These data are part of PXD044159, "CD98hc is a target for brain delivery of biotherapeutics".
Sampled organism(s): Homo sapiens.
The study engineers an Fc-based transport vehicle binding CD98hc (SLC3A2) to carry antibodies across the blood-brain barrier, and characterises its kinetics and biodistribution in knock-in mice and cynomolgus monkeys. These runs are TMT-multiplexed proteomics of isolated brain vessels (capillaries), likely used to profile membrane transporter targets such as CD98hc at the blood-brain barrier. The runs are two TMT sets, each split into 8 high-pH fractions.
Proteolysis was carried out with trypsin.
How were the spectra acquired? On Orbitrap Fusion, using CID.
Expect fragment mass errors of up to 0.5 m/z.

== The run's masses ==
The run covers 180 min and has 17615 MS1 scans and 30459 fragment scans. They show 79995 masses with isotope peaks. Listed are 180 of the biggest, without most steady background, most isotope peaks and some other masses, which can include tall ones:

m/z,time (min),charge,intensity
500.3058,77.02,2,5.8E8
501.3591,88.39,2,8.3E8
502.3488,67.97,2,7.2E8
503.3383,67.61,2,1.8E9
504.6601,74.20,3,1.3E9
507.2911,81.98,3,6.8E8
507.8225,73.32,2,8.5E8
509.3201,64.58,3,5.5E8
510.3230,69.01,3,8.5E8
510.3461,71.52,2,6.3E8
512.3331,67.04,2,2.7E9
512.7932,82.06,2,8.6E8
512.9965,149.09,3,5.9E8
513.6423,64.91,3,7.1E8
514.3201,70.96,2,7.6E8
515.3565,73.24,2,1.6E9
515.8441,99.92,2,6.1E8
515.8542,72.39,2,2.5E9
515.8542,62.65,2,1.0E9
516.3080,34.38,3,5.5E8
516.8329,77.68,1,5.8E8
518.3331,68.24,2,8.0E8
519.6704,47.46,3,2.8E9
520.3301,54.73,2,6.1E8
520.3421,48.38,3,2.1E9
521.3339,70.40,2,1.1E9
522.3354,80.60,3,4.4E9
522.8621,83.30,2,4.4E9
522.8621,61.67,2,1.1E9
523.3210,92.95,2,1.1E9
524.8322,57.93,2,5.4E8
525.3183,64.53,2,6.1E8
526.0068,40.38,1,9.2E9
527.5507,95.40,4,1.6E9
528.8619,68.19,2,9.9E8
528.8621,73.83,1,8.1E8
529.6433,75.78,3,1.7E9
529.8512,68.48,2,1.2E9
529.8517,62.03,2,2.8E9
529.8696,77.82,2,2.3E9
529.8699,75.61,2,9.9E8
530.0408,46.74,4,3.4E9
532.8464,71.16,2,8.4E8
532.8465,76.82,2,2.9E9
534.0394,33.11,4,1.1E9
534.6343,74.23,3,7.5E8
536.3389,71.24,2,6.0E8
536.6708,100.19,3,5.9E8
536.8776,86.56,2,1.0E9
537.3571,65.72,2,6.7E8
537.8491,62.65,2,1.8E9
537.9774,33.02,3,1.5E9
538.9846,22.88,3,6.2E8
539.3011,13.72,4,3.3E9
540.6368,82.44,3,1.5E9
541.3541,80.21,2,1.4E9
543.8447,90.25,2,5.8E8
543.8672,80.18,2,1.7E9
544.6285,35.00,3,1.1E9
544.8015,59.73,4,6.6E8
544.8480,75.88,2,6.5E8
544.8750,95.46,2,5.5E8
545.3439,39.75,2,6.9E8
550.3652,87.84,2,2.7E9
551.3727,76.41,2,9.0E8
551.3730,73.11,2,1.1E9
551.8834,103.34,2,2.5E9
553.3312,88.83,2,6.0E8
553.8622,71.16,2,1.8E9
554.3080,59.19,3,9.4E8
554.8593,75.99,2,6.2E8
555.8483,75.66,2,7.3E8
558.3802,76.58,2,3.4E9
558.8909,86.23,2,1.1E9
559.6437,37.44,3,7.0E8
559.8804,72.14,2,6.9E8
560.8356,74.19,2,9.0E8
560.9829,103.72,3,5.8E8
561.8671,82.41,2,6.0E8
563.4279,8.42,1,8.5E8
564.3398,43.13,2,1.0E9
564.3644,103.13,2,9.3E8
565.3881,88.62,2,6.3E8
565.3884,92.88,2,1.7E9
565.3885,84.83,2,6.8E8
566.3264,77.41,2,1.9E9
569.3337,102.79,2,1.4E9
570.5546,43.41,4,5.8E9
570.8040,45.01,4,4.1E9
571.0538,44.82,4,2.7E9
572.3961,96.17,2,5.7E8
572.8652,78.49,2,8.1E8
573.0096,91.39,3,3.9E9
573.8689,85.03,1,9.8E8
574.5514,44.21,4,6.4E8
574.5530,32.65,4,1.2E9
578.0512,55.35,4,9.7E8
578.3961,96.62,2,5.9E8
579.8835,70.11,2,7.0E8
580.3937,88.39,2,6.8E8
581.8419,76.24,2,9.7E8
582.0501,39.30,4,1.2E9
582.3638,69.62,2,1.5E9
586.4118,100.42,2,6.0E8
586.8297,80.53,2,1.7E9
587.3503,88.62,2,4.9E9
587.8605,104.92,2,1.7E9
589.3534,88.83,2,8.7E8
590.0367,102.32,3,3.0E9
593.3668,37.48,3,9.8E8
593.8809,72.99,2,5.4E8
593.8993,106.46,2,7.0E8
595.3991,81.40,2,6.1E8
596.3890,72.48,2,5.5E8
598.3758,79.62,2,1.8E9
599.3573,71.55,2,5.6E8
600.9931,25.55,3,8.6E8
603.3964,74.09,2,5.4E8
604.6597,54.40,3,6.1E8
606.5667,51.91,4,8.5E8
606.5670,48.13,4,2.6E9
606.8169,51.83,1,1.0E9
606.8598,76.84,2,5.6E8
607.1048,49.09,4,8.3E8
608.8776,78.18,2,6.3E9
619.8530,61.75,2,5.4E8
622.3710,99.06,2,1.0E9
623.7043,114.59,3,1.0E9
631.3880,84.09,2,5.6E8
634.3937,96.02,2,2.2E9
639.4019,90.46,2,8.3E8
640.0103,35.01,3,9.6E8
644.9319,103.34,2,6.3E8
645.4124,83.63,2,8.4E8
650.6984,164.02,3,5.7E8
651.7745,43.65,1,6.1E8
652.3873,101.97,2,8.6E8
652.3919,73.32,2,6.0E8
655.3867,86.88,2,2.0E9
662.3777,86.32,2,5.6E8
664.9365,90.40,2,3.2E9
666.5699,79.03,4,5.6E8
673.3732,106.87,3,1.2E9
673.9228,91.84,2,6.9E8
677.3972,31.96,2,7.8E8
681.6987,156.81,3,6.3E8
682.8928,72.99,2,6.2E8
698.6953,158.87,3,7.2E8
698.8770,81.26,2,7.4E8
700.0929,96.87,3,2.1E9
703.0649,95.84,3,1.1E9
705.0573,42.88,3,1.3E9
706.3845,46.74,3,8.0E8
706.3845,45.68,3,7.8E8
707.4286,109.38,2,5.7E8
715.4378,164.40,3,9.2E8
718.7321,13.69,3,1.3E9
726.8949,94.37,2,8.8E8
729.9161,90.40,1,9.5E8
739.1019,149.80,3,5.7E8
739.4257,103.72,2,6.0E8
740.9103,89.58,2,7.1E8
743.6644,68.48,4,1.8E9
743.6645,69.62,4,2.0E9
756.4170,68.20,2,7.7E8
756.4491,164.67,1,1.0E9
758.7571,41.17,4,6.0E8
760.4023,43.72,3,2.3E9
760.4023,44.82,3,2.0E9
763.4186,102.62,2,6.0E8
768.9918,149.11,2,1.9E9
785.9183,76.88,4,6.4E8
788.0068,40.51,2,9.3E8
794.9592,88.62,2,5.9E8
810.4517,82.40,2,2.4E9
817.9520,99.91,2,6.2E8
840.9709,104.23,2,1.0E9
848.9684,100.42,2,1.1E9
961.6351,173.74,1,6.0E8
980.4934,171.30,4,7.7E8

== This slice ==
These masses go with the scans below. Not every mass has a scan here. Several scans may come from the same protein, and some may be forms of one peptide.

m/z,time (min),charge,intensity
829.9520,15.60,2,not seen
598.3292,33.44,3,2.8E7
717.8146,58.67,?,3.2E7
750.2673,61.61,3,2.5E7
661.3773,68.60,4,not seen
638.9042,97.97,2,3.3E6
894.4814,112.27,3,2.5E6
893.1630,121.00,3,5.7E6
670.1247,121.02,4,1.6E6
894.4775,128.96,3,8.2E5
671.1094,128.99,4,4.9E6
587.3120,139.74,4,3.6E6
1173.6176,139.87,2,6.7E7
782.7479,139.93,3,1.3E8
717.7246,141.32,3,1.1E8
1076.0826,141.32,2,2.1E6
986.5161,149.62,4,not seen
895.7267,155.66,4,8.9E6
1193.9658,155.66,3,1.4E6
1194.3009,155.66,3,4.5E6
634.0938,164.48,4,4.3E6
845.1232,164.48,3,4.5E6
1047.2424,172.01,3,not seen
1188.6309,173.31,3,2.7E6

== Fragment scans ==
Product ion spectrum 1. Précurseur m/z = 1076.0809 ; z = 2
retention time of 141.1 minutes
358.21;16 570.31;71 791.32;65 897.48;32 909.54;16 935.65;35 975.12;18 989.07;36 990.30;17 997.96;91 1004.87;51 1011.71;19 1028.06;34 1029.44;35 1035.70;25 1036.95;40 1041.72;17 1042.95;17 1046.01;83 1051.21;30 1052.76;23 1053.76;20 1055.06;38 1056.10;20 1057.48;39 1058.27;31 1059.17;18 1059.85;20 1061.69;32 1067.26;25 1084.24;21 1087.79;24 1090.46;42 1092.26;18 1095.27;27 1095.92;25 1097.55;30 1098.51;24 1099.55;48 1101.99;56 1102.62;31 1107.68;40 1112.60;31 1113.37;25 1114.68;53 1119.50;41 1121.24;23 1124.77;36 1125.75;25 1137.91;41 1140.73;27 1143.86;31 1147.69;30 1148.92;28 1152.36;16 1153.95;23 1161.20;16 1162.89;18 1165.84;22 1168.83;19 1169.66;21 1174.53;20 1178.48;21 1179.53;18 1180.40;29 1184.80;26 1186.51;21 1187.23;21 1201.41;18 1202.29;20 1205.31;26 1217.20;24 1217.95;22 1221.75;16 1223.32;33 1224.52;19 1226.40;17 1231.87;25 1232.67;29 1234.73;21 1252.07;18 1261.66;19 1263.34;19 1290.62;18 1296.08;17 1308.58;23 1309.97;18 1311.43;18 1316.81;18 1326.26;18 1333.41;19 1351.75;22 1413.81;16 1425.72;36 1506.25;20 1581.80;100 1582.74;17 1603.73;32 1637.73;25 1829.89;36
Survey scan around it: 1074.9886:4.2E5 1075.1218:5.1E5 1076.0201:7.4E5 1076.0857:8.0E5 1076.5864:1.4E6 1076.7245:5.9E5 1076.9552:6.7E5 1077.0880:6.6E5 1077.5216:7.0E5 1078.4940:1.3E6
Proposed peptide: (tmt)-QPDFISFGLVGGRPEFR
Confidence: fairly confident, 90%
From: Basement membrane-specific heparan sulfate proteoglycan core protein (HSPG2, P98160)
Peaks accounted for: b1 (358.21), b3 (570.31), y14++ (791.32), y16++ (897.48), b16++ (989.07), parent-H2O++ (1067.26), y10 (1087.79), y11 or b9 (1234.73), y14 (1581.80), y14 13C (1582.74), b13 (1603.73), b15 (1829.89)

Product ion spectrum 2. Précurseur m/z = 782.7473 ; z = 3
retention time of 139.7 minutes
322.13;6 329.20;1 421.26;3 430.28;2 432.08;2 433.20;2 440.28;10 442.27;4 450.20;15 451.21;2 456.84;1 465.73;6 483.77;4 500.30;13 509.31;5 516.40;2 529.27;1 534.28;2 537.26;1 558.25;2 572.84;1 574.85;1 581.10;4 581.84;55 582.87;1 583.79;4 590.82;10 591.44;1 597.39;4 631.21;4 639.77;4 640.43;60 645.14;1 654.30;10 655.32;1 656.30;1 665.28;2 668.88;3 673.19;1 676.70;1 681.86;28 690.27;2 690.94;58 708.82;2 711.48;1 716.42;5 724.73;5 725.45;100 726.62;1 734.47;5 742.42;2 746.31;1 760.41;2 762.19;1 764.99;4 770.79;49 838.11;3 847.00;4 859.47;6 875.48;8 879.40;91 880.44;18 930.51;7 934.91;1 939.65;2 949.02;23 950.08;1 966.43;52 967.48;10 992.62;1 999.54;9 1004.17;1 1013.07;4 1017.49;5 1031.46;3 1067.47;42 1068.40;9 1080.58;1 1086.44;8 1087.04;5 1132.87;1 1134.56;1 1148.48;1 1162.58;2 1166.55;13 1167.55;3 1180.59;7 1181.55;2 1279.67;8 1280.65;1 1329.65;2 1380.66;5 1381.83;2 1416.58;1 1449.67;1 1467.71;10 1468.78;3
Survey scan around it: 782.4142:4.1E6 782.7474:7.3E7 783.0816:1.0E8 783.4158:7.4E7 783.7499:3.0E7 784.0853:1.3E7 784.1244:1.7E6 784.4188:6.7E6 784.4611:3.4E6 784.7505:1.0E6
Proposed peptide: (tmt)-VISSGSVASYVTSPQGFQFR
Confidence: confident, 99%
From: Basement membrane-specific heparan sulfate proteoglycan core protein (HSPG2, P98160)
Peaks accounted for: y2 (322.13), y7++ (440.28), b2 (442.27), y3 (450.20), y3 13C (451.21), y8++ (483.77), y9++ (534.28), b10-H2O++ (581.84), y10++ (583.79), b10++ (590.82), y4 (597.39), b11++ (640.43), y5 (654.30), b12-H2O++ (681.86), b12++ (690.94), y12++ (708.82), b13-H2O++ (725.45), b13++ (734.47), b6 (760.41), b15++ (847.00), b7 (859.47), b16++ (875.48), y7 (879.40), y7 13C (880.44), b8 (930.51), b17++ (949.02), y8 (966.43), y8 13C (967.48), b9-H2O (999.54), b18++ (1013.07), b9 (1017.49), y9 (1067.47), y9 13C (1068.40), b19++ (1086.44), y10 (1166.55), y10 13C (1167.55), b10 (1180.59), b10 13C (1181.55), b11 (1279.67), b11 13C (1280.65), y11 (1329.65), b12 (1380.66), b12 13C (1381.83), b13 (1467.71), b13 13C (1468.78)

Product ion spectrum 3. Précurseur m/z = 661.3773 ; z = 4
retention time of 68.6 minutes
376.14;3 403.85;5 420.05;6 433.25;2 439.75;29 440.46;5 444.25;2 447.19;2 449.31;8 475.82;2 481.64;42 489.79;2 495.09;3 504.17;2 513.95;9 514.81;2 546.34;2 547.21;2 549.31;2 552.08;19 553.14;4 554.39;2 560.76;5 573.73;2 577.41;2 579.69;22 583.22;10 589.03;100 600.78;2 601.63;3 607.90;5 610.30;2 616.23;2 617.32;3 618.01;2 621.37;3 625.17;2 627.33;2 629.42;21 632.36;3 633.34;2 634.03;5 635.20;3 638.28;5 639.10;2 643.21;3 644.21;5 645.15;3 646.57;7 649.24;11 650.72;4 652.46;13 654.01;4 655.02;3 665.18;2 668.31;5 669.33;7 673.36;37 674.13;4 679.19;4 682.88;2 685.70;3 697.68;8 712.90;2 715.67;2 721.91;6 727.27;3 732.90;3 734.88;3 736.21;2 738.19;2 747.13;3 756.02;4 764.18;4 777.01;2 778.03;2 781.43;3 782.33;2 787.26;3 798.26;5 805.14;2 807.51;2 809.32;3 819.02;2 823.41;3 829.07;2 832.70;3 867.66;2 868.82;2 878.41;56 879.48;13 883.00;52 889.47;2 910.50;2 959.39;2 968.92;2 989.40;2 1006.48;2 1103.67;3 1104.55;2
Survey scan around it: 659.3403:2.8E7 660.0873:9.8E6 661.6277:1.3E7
Proposed peptide: (tmt)-NLVLHSARPGAPPPQPLDLQHR
Confidence: confident, 99%
From: Basement membrane-specific heparan sulfate proteoglycan core protein (HSPG2, P98160)
Peaks accounted for: y7++ (439.75), b12+++ (481.64), b13+++ (513.95), y9++ or b8-H2O++ (552.08), b15+++ (589.03), y11++ (649.24), b4-NH3 (652.46), y5 (668.31), b4 (669.33), b11++ (673.36), b18+++ (697.68), y6 (781.43), y7 (878.41), y7 13C (879.48), b15++ (883.00)

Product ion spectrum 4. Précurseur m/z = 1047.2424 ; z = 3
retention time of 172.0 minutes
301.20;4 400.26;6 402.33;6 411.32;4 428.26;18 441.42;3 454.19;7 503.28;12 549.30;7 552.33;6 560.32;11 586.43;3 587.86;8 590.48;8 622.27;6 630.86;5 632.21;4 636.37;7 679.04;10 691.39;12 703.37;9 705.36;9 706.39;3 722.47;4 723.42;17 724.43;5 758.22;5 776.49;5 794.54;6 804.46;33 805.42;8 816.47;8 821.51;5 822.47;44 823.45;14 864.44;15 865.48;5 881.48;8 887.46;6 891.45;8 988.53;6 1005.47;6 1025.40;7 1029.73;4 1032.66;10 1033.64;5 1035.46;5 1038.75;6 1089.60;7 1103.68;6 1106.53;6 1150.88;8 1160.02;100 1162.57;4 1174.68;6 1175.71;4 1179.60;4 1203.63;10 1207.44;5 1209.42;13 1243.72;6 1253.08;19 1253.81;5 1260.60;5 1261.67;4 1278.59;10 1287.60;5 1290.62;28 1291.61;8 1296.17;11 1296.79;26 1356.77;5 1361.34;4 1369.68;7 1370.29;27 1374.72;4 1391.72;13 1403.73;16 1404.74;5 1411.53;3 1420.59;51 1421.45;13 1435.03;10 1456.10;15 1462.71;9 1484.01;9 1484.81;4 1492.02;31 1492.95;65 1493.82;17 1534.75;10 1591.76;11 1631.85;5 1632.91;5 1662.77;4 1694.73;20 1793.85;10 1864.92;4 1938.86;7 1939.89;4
Proposed peptide: (tmt)-ATFSSVPLAASISAVSLEVAQPGPSN(deam)RPR
Confidence: fairly confident, 95%
From: Basement membrane-specific heparan sulfate proteoglycan core protein (HSPG2, P98160)
Peaks accounted for: b1 (301.20), b2 (402.33), y3-NH3 (411.32), y3 (428.26), y8++ (441.42), b3 (549.30), y16+++ (560.32), y11++ (590.48), b4 (636.37), b5-H2O (705.36), b5-H2O 13C (706.39), b5 (723.42), b5 13C (724.43), y15++ (804.46), b15++ (816.47), b6 (822.47), b6 13C (823.45), y8-NH3 or y26+++ (864.44), y8 (881.48), a7 (891.45), b8 (1032.66), b8 13C (1033.64), b9 (1103.68), y23++ (1160.02), y11-NH3 (1162.57), b10 (1174.68), b10 13C (1175.71), y11 (1179.60), b23++ (1207.44), y24++ (1209.42), y25++ (1253.08), y12-H2O or b25-H2O++ (1290.62), y26++ (1296.17), y27++ (1369.68), b12 (1374.72), y13-H2O (1403.73), y28++ (1420.59), b27++ (1435.03), b15 (1631.85), b15 13C (1632.91)

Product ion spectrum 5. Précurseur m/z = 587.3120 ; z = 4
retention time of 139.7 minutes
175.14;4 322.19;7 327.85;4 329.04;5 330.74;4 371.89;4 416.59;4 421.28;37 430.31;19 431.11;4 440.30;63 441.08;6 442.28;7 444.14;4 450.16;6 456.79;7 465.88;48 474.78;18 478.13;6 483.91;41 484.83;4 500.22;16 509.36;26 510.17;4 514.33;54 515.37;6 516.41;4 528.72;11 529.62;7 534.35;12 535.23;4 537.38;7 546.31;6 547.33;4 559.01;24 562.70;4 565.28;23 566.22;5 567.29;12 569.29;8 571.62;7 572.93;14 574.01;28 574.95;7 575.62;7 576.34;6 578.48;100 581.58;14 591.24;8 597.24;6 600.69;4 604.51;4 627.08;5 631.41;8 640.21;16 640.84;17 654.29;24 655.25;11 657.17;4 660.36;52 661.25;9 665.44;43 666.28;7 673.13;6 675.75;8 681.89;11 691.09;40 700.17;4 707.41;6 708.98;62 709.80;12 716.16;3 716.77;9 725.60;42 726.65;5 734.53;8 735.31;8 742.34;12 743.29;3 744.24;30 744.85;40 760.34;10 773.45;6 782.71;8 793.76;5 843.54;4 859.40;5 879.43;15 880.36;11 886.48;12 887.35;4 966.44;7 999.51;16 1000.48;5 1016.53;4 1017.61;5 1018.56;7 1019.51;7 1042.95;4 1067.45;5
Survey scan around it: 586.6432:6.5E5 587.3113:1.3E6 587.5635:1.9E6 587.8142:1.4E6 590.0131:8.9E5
The same neutral mass as scan 2, in a different charge state and at about the same time. Shared peaks include that scan's y5, y7, y7++, y8, y8++, y9, y9++ and y12++.
Proposed peptide: (tmt)-VISSGSVASYVTSPQGFQFR
Confidence: confident, 99%
From: Basement membrane-specific heparan sulfate proteoglycan core protein (HSPG2, P98160)
Peaks accounted for: y1 (175.14), y2 (322.19), y7++ (440.30), b2 (442.28), y3 (450.16), b8++ (465.88), y8++ (483.91), y9++ (534.35), y4 (597.24), b11-H2O++ (631.41), b11++ (640.84), y5 (654.29), y5 13C (655.25), y11++ (665.44), b12-H2O++ (681.89), b12++ (691.09), y12++ (708.98), b13-H2O++ (725.60), b13++ (734.53), b6-H2O (742.34), b6-H2O 13C (743.29), y13++ (744.85), b6 (760.34), b7 (859.40), y7 (879.43), y8 (966.44), b9-H2O (999.51), b9-H2O 13C (1000.48), b9 (1017.61), y9 (1067.45)

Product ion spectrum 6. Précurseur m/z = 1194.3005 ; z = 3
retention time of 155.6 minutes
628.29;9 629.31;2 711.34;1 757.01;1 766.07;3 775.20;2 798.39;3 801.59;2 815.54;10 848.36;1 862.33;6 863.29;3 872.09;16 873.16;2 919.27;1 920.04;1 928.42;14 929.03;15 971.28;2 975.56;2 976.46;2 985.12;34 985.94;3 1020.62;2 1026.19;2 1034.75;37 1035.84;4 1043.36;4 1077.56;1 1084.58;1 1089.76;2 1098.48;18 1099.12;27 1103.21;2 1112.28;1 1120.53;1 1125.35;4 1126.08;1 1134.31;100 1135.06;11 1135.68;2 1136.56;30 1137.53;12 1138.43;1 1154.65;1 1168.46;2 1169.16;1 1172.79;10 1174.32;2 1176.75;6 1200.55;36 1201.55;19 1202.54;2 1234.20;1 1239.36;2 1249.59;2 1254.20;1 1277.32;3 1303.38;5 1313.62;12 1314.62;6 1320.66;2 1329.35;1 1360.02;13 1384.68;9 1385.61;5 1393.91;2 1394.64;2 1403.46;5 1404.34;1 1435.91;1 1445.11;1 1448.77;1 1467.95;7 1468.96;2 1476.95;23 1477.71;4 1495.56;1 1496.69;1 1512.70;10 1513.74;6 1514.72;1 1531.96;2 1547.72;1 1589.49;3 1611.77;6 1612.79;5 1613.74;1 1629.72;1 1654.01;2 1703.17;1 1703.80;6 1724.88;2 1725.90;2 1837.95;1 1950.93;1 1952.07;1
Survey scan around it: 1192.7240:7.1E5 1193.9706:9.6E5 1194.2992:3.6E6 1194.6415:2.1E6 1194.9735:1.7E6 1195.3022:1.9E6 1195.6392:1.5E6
Proposed peptide: (tmt)-C(cam)TATNAAGTTQSHVLLLVQALPQISM(ox)PQEVR via the M+1 peak
Confidence: fairly confident, 95%
From: Basement membrane-specific heparan sulfate proteoglycan core protein (HSPG2, P98160)
Peaks accounted for: y5 (628.29), y5 13C (629.31), b13++ (766.07), b14++ (815.54), y7 (862.33), y7 13C (863.29), b15++ (872.09), b16++ (928.42), y8 (975.56), b17++ (985.12), b18++ (1034.75), b19++ (1098.48), b20++ (1134.31), y10 (1200.55), b23++ (1303.38), y11 (1313.62), y11 13C (1314.62), b24++ (1360.02), y12 (1384.68), y12 13C (1385.61), b25++ (1403.46), b26++ (1476.95), y13 (1512.70), b28++ (1589.49), b29++ (1654.01), b30++ (1703.80), y15 (1724.88), y15 13C (1725.90)

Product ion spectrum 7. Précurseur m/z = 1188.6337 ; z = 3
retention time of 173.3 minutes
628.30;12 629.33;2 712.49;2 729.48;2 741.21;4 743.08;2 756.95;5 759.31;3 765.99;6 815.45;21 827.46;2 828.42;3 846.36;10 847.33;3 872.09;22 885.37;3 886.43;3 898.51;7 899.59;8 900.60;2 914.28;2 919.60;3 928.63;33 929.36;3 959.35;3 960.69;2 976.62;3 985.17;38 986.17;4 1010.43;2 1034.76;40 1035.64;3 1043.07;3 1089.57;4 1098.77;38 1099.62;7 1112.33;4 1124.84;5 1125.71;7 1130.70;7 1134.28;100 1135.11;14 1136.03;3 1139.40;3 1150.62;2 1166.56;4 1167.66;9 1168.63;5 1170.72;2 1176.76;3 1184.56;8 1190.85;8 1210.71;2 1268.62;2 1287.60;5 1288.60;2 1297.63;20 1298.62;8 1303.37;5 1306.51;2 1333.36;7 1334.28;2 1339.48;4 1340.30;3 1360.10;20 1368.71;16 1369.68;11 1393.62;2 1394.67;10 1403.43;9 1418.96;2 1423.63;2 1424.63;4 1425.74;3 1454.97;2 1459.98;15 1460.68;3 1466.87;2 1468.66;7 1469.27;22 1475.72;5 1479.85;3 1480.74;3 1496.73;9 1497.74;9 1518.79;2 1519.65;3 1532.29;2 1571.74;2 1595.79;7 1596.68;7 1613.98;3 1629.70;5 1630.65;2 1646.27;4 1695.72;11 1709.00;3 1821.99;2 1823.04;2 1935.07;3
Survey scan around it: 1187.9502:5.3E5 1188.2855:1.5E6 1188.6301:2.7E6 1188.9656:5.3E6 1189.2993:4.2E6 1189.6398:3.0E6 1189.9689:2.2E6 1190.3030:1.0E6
Proposed peptide: (tmt)-C(cam)TATNAAGTTQSHVLLLVQALPQISMPQEVR
Confidence: confident, 99%
From: Basement membrane-specific heparan sulfate proteoglycan core protein (HSPG2, P98160)
Peaks accounted for: y5 (628.30), y5 13C (629.33), b14++ (815.45), y7-H2O (828.42), y7 (846.36), y7 13C (847.33), b15++ (872.09), b16++ (928.63), b17++ (985.17), b18++ (1034.76), b19++ (1098.77), b20++ (1134.28), y10-H2O (1166.56), y10 (1184.56), y11 (1297.63), y11 13C (1298.62), b11 (1306.51), b24++ (1360.10), y12 (1368.71), y12 13C (1369.68), b12 (1393.62), b25++ (1403.43), b26-H2O++ (1459.98), b26++ (1469.27), y13 (1496.73), y13 13C (1497.74), y14 (1595.79), y14 13C (1596.68), b14 (1629.70), b14 13C (1630.65), b30++ (1695.72), y15 (1709.00), y16 (1821.99), y16 13C (1823.04), y17 (1935.07)

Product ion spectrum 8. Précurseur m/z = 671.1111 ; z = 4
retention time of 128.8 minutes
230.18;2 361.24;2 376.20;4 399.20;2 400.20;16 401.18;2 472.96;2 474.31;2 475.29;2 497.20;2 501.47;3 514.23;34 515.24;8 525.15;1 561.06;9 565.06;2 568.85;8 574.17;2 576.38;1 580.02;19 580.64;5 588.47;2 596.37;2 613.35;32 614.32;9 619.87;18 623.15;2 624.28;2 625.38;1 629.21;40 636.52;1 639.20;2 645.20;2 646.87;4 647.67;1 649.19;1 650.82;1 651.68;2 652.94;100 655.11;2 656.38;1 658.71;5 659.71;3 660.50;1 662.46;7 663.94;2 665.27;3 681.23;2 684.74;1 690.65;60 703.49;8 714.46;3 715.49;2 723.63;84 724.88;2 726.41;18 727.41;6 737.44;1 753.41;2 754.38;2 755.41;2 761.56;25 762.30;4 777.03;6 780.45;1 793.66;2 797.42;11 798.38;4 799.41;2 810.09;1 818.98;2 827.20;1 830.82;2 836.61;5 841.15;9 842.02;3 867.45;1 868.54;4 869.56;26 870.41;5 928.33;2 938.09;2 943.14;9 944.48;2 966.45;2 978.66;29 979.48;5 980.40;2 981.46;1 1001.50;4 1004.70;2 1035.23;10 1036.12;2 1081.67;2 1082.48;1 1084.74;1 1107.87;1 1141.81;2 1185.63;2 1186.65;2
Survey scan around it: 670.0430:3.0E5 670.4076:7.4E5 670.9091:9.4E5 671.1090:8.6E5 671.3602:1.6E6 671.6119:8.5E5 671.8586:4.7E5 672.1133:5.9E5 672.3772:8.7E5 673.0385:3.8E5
Proposed peptide: (tmt)-HLISTHFAPGDFQGFALVNPQR
Confidence: confident, 99%
From: Basement membrane-specific heparan sulfate proteoglycan core protein (HSPG2, P98160)
Peaks accounted for: y3 (400.20), y3 13C (401.18), y4 (514.23), y4 13C (515.24), b13+++ (561.06), b8++ (568.85), b14+++ (580.02), y5 (613.35), y5 13C (614.32), b15+++ (629.21), b16+++ (652.94), b17+++ (690.65), b11++ (703.49), b18+++ (723.63), y6 (726.41), y6 13C (727.41), b19+++ (761.56), b12++ (777.03), y7 (797.42), y7 13C (798.38), b13++ (841.15), b14++ (869.56), b15++ (943.14), b16++ (978.66), b17++ (1035.23)

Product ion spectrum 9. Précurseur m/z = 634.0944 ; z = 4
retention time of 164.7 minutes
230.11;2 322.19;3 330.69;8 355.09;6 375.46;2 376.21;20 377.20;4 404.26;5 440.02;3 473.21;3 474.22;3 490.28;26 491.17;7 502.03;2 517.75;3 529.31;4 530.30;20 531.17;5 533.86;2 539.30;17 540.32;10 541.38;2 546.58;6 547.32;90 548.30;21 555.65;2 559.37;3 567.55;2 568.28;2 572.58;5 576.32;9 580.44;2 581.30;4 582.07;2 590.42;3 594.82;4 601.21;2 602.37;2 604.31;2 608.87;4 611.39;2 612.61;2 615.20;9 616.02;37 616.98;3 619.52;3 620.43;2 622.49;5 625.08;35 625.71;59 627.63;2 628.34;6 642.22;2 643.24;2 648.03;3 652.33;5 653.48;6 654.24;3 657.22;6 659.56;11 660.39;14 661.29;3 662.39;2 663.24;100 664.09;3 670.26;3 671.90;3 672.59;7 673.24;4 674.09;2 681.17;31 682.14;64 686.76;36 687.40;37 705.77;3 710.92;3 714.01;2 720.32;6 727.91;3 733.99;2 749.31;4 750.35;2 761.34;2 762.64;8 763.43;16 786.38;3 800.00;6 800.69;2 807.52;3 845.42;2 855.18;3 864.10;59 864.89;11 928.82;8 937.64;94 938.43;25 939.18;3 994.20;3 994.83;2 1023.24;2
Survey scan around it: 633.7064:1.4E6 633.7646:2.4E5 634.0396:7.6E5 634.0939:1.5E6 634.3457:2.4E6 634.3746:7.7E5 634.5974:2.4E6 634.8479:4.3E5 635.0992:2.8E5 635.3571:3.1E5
Proposed peptide: RFLVHDSFWALPEQFLGNK(tmt)
Confidence: confident, 99%
From: Basement membrane-specific heparan sulfate proteoglycan core protein (HSPG2, P98160)
Peaks accounted for: y4++ (330.69), y1 (376.21), y1 13C (377.20), y2 (490.28), y2 13C (491.17), y3-NH3 (530.30), y3-NH3 13C (531.17), y3 (547.32), y3 13C (548.30), b14+++ (576.32), b15+++ (625.71), b5 (653.48), y4 (660.39), y4 13C (661.29), b16+++ (663.24), b17+++ (682.14), b11++ (686.76), y5 (807.52), b14++ (864.10), b15-H2O++ or b15-NH3++ (928.82), b15++ (937.64)

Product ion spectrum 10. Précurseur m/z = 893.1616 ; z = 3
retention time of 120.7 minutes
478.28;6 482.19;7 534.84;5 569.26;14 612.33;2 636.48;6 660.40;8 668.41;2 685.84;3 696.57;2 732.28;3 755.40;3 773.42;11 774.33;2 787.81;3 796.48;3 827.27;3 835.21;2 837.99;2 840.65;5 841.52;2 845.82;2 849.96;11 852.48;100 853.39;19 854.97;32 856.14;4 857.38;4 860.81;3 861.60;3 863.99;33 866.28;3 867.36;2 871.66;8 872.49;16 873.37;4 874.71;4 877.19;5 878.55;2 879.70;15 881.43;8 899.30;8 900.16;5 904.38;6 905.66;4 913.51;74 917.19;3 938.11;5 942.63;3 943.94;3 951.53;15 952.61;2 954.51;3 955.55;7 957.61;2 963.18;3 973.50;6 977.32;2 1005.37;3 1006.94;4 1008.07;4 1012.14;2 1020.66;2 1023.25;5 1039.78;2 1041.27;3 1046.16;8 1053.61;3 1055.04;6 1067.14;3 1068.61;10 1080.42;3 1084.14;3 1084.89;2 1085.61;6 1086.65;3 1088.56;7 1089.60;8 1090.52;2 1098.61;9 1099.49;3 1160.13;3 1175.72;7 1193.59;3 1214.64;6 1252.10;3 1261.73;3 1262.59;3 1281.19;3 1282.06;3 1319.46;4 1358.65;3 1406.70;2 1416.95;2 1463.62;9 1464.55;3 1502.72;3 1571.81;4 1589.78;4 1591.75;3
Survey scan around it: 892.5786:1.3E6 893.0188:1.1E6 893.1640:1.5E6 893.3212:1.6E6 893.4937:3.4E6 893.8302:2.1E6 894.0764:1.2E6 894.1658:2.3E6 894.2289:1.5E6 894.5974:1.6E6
Proposed peptide: (tmt)-ETSLIVTIQGSGSSHVPSVSPPIR
Confidence: confident, 99%
From: Basement membrane-specific heparan sulfate proteoglycan core protein (HSPG2, P98160)
Peaks accounted for: y4 (482.19), y5 (569.26), y6 (668.41), b5 (773.42), b5 13C (774.33), y16++ (796.48), y8 (852.48), y8 13C (853.39), b15-H2O++ (854.97), b15++ (863.99), b6 (872.49), b6 13C (873.37), b16++ (913.51), y9 (951.53), y9 13C (952.61), b7-H2O (955.55), b7 (973.50), b19-H2O++ (1046.16), b19++ (1055.04), b8-H2O (1068.61), y10 (1088.56), b20++ (1098.61), y23++ (1160.13), b9 (1214.64), y12 (1262.59), b11 (1358.65), y14 (1406.70), y15 (1463.62), y15 13C (1464.55), b13 (1502.72), b14 (1589.78), y16 (1591.75)

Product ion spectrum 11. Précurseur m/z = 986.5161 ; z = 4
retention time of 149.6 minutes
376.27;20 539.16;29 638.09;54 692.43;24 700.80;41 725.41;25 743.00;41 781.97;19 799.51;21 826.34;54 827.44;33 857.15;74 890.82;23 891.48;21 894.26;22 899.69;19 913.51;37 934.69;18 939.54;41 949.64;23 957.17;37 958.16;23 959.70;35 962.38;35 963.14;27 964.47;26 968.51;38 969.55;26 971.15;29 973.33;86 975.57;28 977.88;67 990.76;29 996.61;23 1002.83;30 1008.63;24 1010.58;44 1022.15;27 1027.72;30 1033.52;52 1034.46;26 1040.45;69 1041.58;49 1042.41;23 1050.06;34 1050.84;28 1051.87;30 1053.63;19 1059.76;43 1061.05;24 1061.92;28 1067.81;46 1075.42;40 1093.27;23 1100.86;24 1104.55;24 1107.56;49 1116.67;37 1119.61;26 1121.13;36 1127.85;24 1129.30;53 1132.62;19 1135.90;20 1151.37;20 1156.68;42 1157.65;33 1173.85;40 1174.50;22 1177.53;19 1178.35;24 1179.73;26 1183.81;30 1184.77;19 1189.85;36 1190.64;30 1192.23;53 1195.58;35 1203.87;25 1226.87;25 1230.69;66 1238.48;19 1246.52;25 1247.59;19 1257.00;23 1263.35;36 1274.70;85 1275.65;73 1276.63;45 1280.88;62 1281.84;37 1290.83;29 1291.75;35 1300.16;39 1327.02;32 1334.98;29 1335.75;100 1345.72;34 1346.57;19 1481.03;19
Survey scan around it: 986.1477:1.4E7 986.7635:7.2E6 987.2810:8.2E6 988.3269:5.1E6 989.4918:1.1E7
Proposed peptide: (tmt)-IESSSASLANGHTLDLNC(cam)LVASQAPHTITWYK(tmt)
Confidence: confident, 99%
From: Basement membrane-specific heparan sulfate proteoglycan core protein (HSPG2, P98160)
Peaks accounted for: y1 (376.27), y2 (539.16), b12++ (692.43), y3 (725.41), b13++ (743.00), b14++ (799.51), y4 (826.34), y4 13C (827.44), b15++ (857.15), b7 (891.48), b16++ (913.51), y5 (939.54), y6 (1040.45), y6 13C (1041.58), y16++ (1059.76), b9 (1075.42), b20++ (1156.68), y18++ (1173.85), y7 (1177.53), b21++ (1192.23), b11 (1246.52), b11 13C (1247.59), y8 (1274.70), y8 13C (1275.65), y20++ (1280.88), b23-H2O++ (1290.83), b24++ (1334.98), y9 (1345.72), y9 13C (1346.57)

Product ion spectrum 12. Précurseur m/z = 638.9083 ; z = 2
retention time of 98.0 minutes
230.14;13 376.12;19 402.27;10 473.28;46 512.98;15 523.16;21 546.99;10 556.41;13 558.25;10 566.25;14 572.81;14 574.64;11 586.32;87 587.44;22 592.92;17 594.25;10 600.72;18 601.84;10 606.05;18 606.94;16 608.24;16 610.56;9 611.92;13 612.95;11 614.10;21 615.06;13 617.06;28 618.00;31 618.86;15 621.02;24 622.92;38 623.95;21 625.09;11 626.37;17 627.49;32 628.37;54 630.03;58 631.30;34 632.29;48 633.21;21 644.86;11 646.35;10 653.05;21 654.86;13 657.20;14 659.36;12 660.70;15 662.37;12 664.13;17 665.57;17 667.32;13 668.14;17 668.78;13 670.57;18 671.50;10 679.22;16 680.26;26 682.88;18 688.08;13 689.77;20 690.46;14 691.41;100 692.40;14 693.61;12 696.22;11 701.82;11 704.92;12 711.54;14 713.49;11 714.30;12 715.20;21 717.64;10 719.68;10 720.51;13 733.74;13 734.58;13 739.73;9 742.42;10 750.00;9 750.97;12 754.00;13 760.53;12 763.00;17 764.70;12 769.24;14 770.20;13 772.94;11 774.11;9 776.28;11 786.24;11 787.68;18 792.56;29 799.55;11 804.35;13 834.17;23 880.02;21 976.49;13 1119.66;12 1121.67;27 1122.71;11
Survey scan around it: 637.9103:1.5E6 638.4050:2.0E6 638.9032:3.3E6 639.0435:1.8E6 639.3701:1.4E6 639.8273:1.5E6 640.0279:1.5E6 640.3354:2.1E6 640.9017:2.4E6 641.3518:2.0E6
Proposed peptide: (tmt)-ATALPAFK(tmt)
Confidence: confident, 99%
From: Adenylate cyclase type 2 (ADCY2, Q08462)
Peaks accounted for: y1 (376.12), b2 (402.27), b3 (473.28), y2 (523.16), b4 (586.32), b4 13C (587.44), y3 (594.25), parent-H2O++ (630.03), y4 (691.41), y4 13C (692.40), y5 (804.35), y7 (976.49)

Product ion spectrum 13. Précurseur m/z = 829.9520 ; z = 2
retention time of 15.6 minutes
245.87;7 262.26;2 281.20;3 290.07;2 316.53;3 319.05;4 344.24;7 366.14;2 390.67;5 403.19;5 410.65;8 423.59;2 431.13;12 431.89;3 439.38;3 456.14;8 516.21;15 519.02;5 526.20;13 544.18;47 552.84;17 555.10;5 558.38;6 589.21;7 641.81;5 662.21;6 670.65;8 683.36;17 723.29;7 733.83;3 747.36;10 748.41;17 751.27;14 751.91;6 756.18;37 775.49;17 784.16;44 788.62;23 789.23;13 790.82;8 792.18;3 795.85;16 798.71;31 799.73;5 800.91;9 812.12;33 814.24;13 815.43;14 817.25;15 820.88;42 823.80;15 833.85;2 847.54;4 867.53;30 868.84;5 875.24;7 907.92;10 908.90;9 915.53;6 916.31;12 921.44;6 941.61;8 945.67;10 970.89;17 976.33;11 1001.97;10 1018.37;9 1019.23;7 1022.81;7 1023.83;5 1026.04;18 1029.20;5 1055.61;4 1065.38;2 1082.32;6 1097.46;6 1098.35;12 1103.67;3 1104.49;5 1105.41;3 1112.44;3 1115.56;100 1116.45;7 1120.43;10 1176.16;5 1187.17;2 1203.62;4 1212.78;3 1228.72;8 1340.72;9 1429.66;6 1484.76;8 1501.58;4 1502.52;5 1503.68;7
Proposed peptide: (tmt)-GGSLPPHTQVHGSR
Confidence: confident, 99%
From: Basement membrane-specific heparan sulfate proteoglycan core protein (HSPG2, P98160)
Peaks accounted for: y2 (262.26), y3 (319.05), b2 (344.24), a3 (403.19), b3 (431.13), y4 (456.14), a4 (516.21), b4-H2O (526.20), b4 (544.18), b9++ (552.84), y5 (555.10), y10++ (558.38), y6 (683.36), y7 (784.16), parent-H2O++ (820.88), b7 (875.24), y8 (921.44), b8 (976.33), y9 (1018.37), y9 13C (1019.23), y10-H2O (1097.46), b9 (1104.49), b9 13C (1105.41), y10 (1115.56), y10 13C (1116.45), b10 (1203.62), y11 (1228.72), b11 (1340.72), b13 (1484.76)

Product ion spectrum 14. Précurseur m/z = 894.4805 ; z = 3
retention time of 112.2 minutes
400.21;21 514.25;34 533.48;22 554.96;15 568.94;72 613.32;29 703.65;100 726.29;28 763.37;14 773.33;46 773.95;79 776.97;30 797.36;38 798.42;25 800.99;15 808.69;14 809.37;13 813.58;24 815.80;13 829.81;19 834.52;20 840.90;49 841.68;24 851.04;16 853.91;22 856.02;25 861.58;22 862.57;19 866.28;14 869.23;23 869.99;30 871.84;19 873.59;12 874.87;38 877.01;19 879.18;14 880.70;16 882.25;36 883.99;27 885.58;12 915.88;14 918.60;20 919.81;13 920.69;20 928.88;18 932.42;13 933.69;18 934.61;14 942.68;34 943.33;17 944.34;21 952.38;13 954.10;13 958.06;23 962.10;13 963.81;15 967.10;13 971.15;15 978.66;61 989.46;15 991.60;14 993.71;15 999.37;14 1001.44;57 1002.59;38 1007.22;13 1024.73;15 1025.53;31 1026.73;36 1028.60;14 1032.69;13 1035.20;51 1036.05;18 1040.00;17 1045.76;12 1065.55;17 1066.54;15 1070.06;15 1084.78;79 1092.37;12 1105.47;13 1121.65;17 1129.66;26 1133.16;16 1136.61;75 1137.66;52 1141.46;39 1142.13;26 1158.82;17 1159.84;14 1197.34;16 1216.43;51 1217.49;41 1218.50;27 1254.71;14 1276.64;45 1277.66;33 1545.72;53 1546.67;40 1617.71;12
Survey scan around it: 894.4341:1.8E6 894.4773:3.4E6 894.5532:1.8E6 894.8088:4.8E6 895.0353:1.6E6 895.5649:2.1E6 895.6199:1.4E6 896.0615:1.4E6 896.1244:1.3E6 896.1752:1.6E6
The same neutral mass as scan 8, at another charge, but 17 min earlier. Recurring here: that scan's b13++, b16++, b17++, y3, y4, y5, y6 and y7.
Proposed peptide: (tmt)-HLISTHFAPGDFQGFALVNPQR
Confidence: confident, 99%
From: Basement membrane-specific heparan sulfate proteoglycan core protein (HSPG2, P98160)
Peaks accounted for: y3 (400.21), y4 (514.25), b7++ (533.48), b8++ (568.94), y5 (613.32), b11++ (703.65), y6 (726.29), y14++ (773.33), b12++ (776.97), y7 (797.36), y7 13C (798.42), y15++ (809.37), b13++ (840.90), y16++ (882.25), b6 (918.60), y8 (944.34), b16++ (978.66), y9 or y18++ (1001.44), b17++ (1035.20), b7 (1065.55), b7 13C (1066.54), b18++ (1084.78), y10 (1129.66), b8 (1136.61), b8 13C (1137.66), b19++ (1141.46), y11 (1276.64), y11 13C (1277.66), y14 (1545.72), y14 13C (1546.67)

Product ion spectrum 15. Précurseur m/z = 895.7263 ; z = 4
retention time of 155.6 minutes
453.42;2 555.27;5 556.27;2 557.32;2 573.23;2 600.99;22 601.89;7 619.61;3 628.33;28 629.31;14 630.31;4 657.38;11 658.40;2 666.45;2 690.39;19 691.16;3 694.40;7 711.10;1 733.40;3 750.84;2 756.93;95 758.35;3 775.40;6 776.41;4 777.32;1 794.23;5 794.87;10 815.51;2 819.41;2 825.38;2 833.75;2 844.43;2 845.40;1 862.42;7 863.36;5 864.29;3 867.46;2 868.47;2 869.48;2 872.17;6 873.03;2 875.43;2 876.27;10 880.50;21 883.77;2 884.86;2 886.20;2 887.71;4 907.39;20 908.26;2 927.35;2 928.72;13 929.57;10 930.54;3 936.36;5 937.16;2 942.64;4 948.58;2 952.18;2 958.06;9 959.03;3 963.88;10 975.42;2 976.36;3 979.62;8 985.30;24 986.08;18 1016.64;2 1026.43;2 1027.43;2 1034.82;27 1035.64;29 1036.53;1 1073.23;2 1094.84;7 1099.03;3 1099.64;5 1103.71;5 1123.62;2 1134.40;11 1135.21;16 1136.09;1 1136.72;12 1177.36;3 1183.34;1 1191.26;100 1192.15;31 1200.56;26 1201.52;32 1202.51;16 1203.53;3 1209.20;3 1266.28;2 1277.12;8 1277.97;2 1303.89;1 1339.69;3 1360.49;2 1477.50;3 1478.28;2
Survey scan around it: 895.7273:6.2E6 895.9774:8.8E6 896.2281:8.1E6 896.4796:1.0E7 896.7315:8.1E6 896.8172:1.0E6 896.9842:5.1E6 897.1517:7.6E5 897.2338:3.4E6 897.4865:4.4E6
Against scan 7, this peptide measures about 16.00 Da heavier. Recurring here: that scan's b15++, b16++, b17++, b18++, b20++ and y5. Moved by the same mass: that scan's y7 to 862.42, y10 to 1200.56.
Proposed peptide: (tmt)-C(cam)TATNAAGTTQSHVLLLVQALPQISM(ox)PQEVR
Confidence: confident, 99%
From: Basement membrane-specific heparan sulfate proteoglycan core protein (HSPG2, P98160)
Peaks accounted for: y10++ (600.99), y5 (628.33), y5 13C (629.31), y11++ (657.38), y13++ (756.93), y6-NH3 (758.35), y6 (775.40), y6 13C (776.41), y7 (862.42), y7 13C (863.36), b15++ (872.17), b16++ (928.72), b17++ (985.30), b18++ (1034.82), y9 (1103.71), b20++ (1134.40), y10 (1200.56), y21++ (1201.52)

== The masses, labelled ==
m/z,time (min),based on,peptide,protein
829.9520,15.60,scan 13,(tmt)-GGSLPPHTQVHGSR,HSPG2
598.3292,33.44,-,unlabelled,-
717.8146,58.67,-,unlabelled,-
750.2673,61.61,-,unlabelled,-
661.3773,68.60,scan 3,(tmt)-NLVLHSARPGAPPPQPLDLQHR,HSPG2
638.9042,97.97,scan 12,(tmt)-ATALPAFK(tmt),ADCY2
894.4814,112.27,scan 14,(tmt)-HLISTHFAPGDFQGFALVNPQR,HSPG2
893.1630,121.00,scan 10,(tmt)-ETSLIVTIQGSGSSHVPSVSPPIR,HSPG2
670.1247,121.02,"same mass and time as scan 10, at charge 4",(tmt)-ETSLIVTIQGSGSSHVPSVSPPIR,HSPG2
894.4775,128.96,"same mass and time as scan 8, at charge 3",(tmt)-HLISTHFAPGDFQGFALVNPQR,HSPG2
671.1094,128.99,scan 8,(tmt)-HLISTHFAPGDFQGFALVNPQR,HSPG2
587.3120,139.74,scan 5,(tmt)-VISSGSVASYVTSPQGFQFR,HSPG2
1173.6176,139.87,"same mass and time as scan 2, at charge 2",(tmt)-VISSGSVASYVTSPQGFQFR,HSPG2
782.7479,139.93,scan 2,(tmt)-VISSGSVASYVTSPQGFQFR,HSPG2
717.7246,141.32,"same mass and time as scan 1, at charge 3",(tmt)-QPDFISFGLVGGRPEFR,HSPG2
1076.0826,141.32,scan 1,(tmt)-QPDFISFGLVGGRPEFR,HSPG2
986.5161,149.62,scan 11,(tmt)-IESSSASLANGHTLDLNC(cam)LVASQAPHTITWYK(tmt),HSPG2
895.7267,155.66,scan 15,(tmt)-C(cam)TATNAAGTTQSHVLLLVQALPQISM(ox)PQEVR,HSPG2
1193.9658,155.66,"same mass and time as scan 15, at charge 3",(tmt)-C(cam)TATNAAGTTQSHVLLLVQALPQISM(ox)PQEVR,HSPG2
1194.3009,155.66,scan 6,(tmt)-C(cam)TATNAAGTTQSHVLLLVQALPQISM(ox)PQEVR via the M+1 peak,HSPG2
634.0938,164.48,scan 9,RFLVHDSFWALPEQFLGNK(tmt),HSPG2
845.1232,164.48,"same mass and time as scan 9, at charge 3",RFLVHDSFWALPEQFLGNK(tmt),HSPG2
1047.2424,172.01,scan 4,(tmt)-ATFSSVPLAASISAVSLEVAQPGPSN(deam)RPR,HSPG2
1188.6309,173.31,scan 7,(tmt)-C(cam)TATNAAGTTQSHVLLLVQALPQISMPQEVR,HSPG2

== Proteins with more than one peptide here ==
- Scans 1, 2, 3, 4, 5, 6, 7, 8, 9, 10, 11, 13, 14 and 15: 10 peptides of Basement membrane-specific heparan sulfate proteoglycan core protein (HSPG2, P98160). These scans cover residues 168-187, 588-606, 1342-1363, 1495-1523, 2088-2101, 2538-2569, 2610-2633, 3555-3585, 3720-3736 and 4358-4379 of its 4391 residues.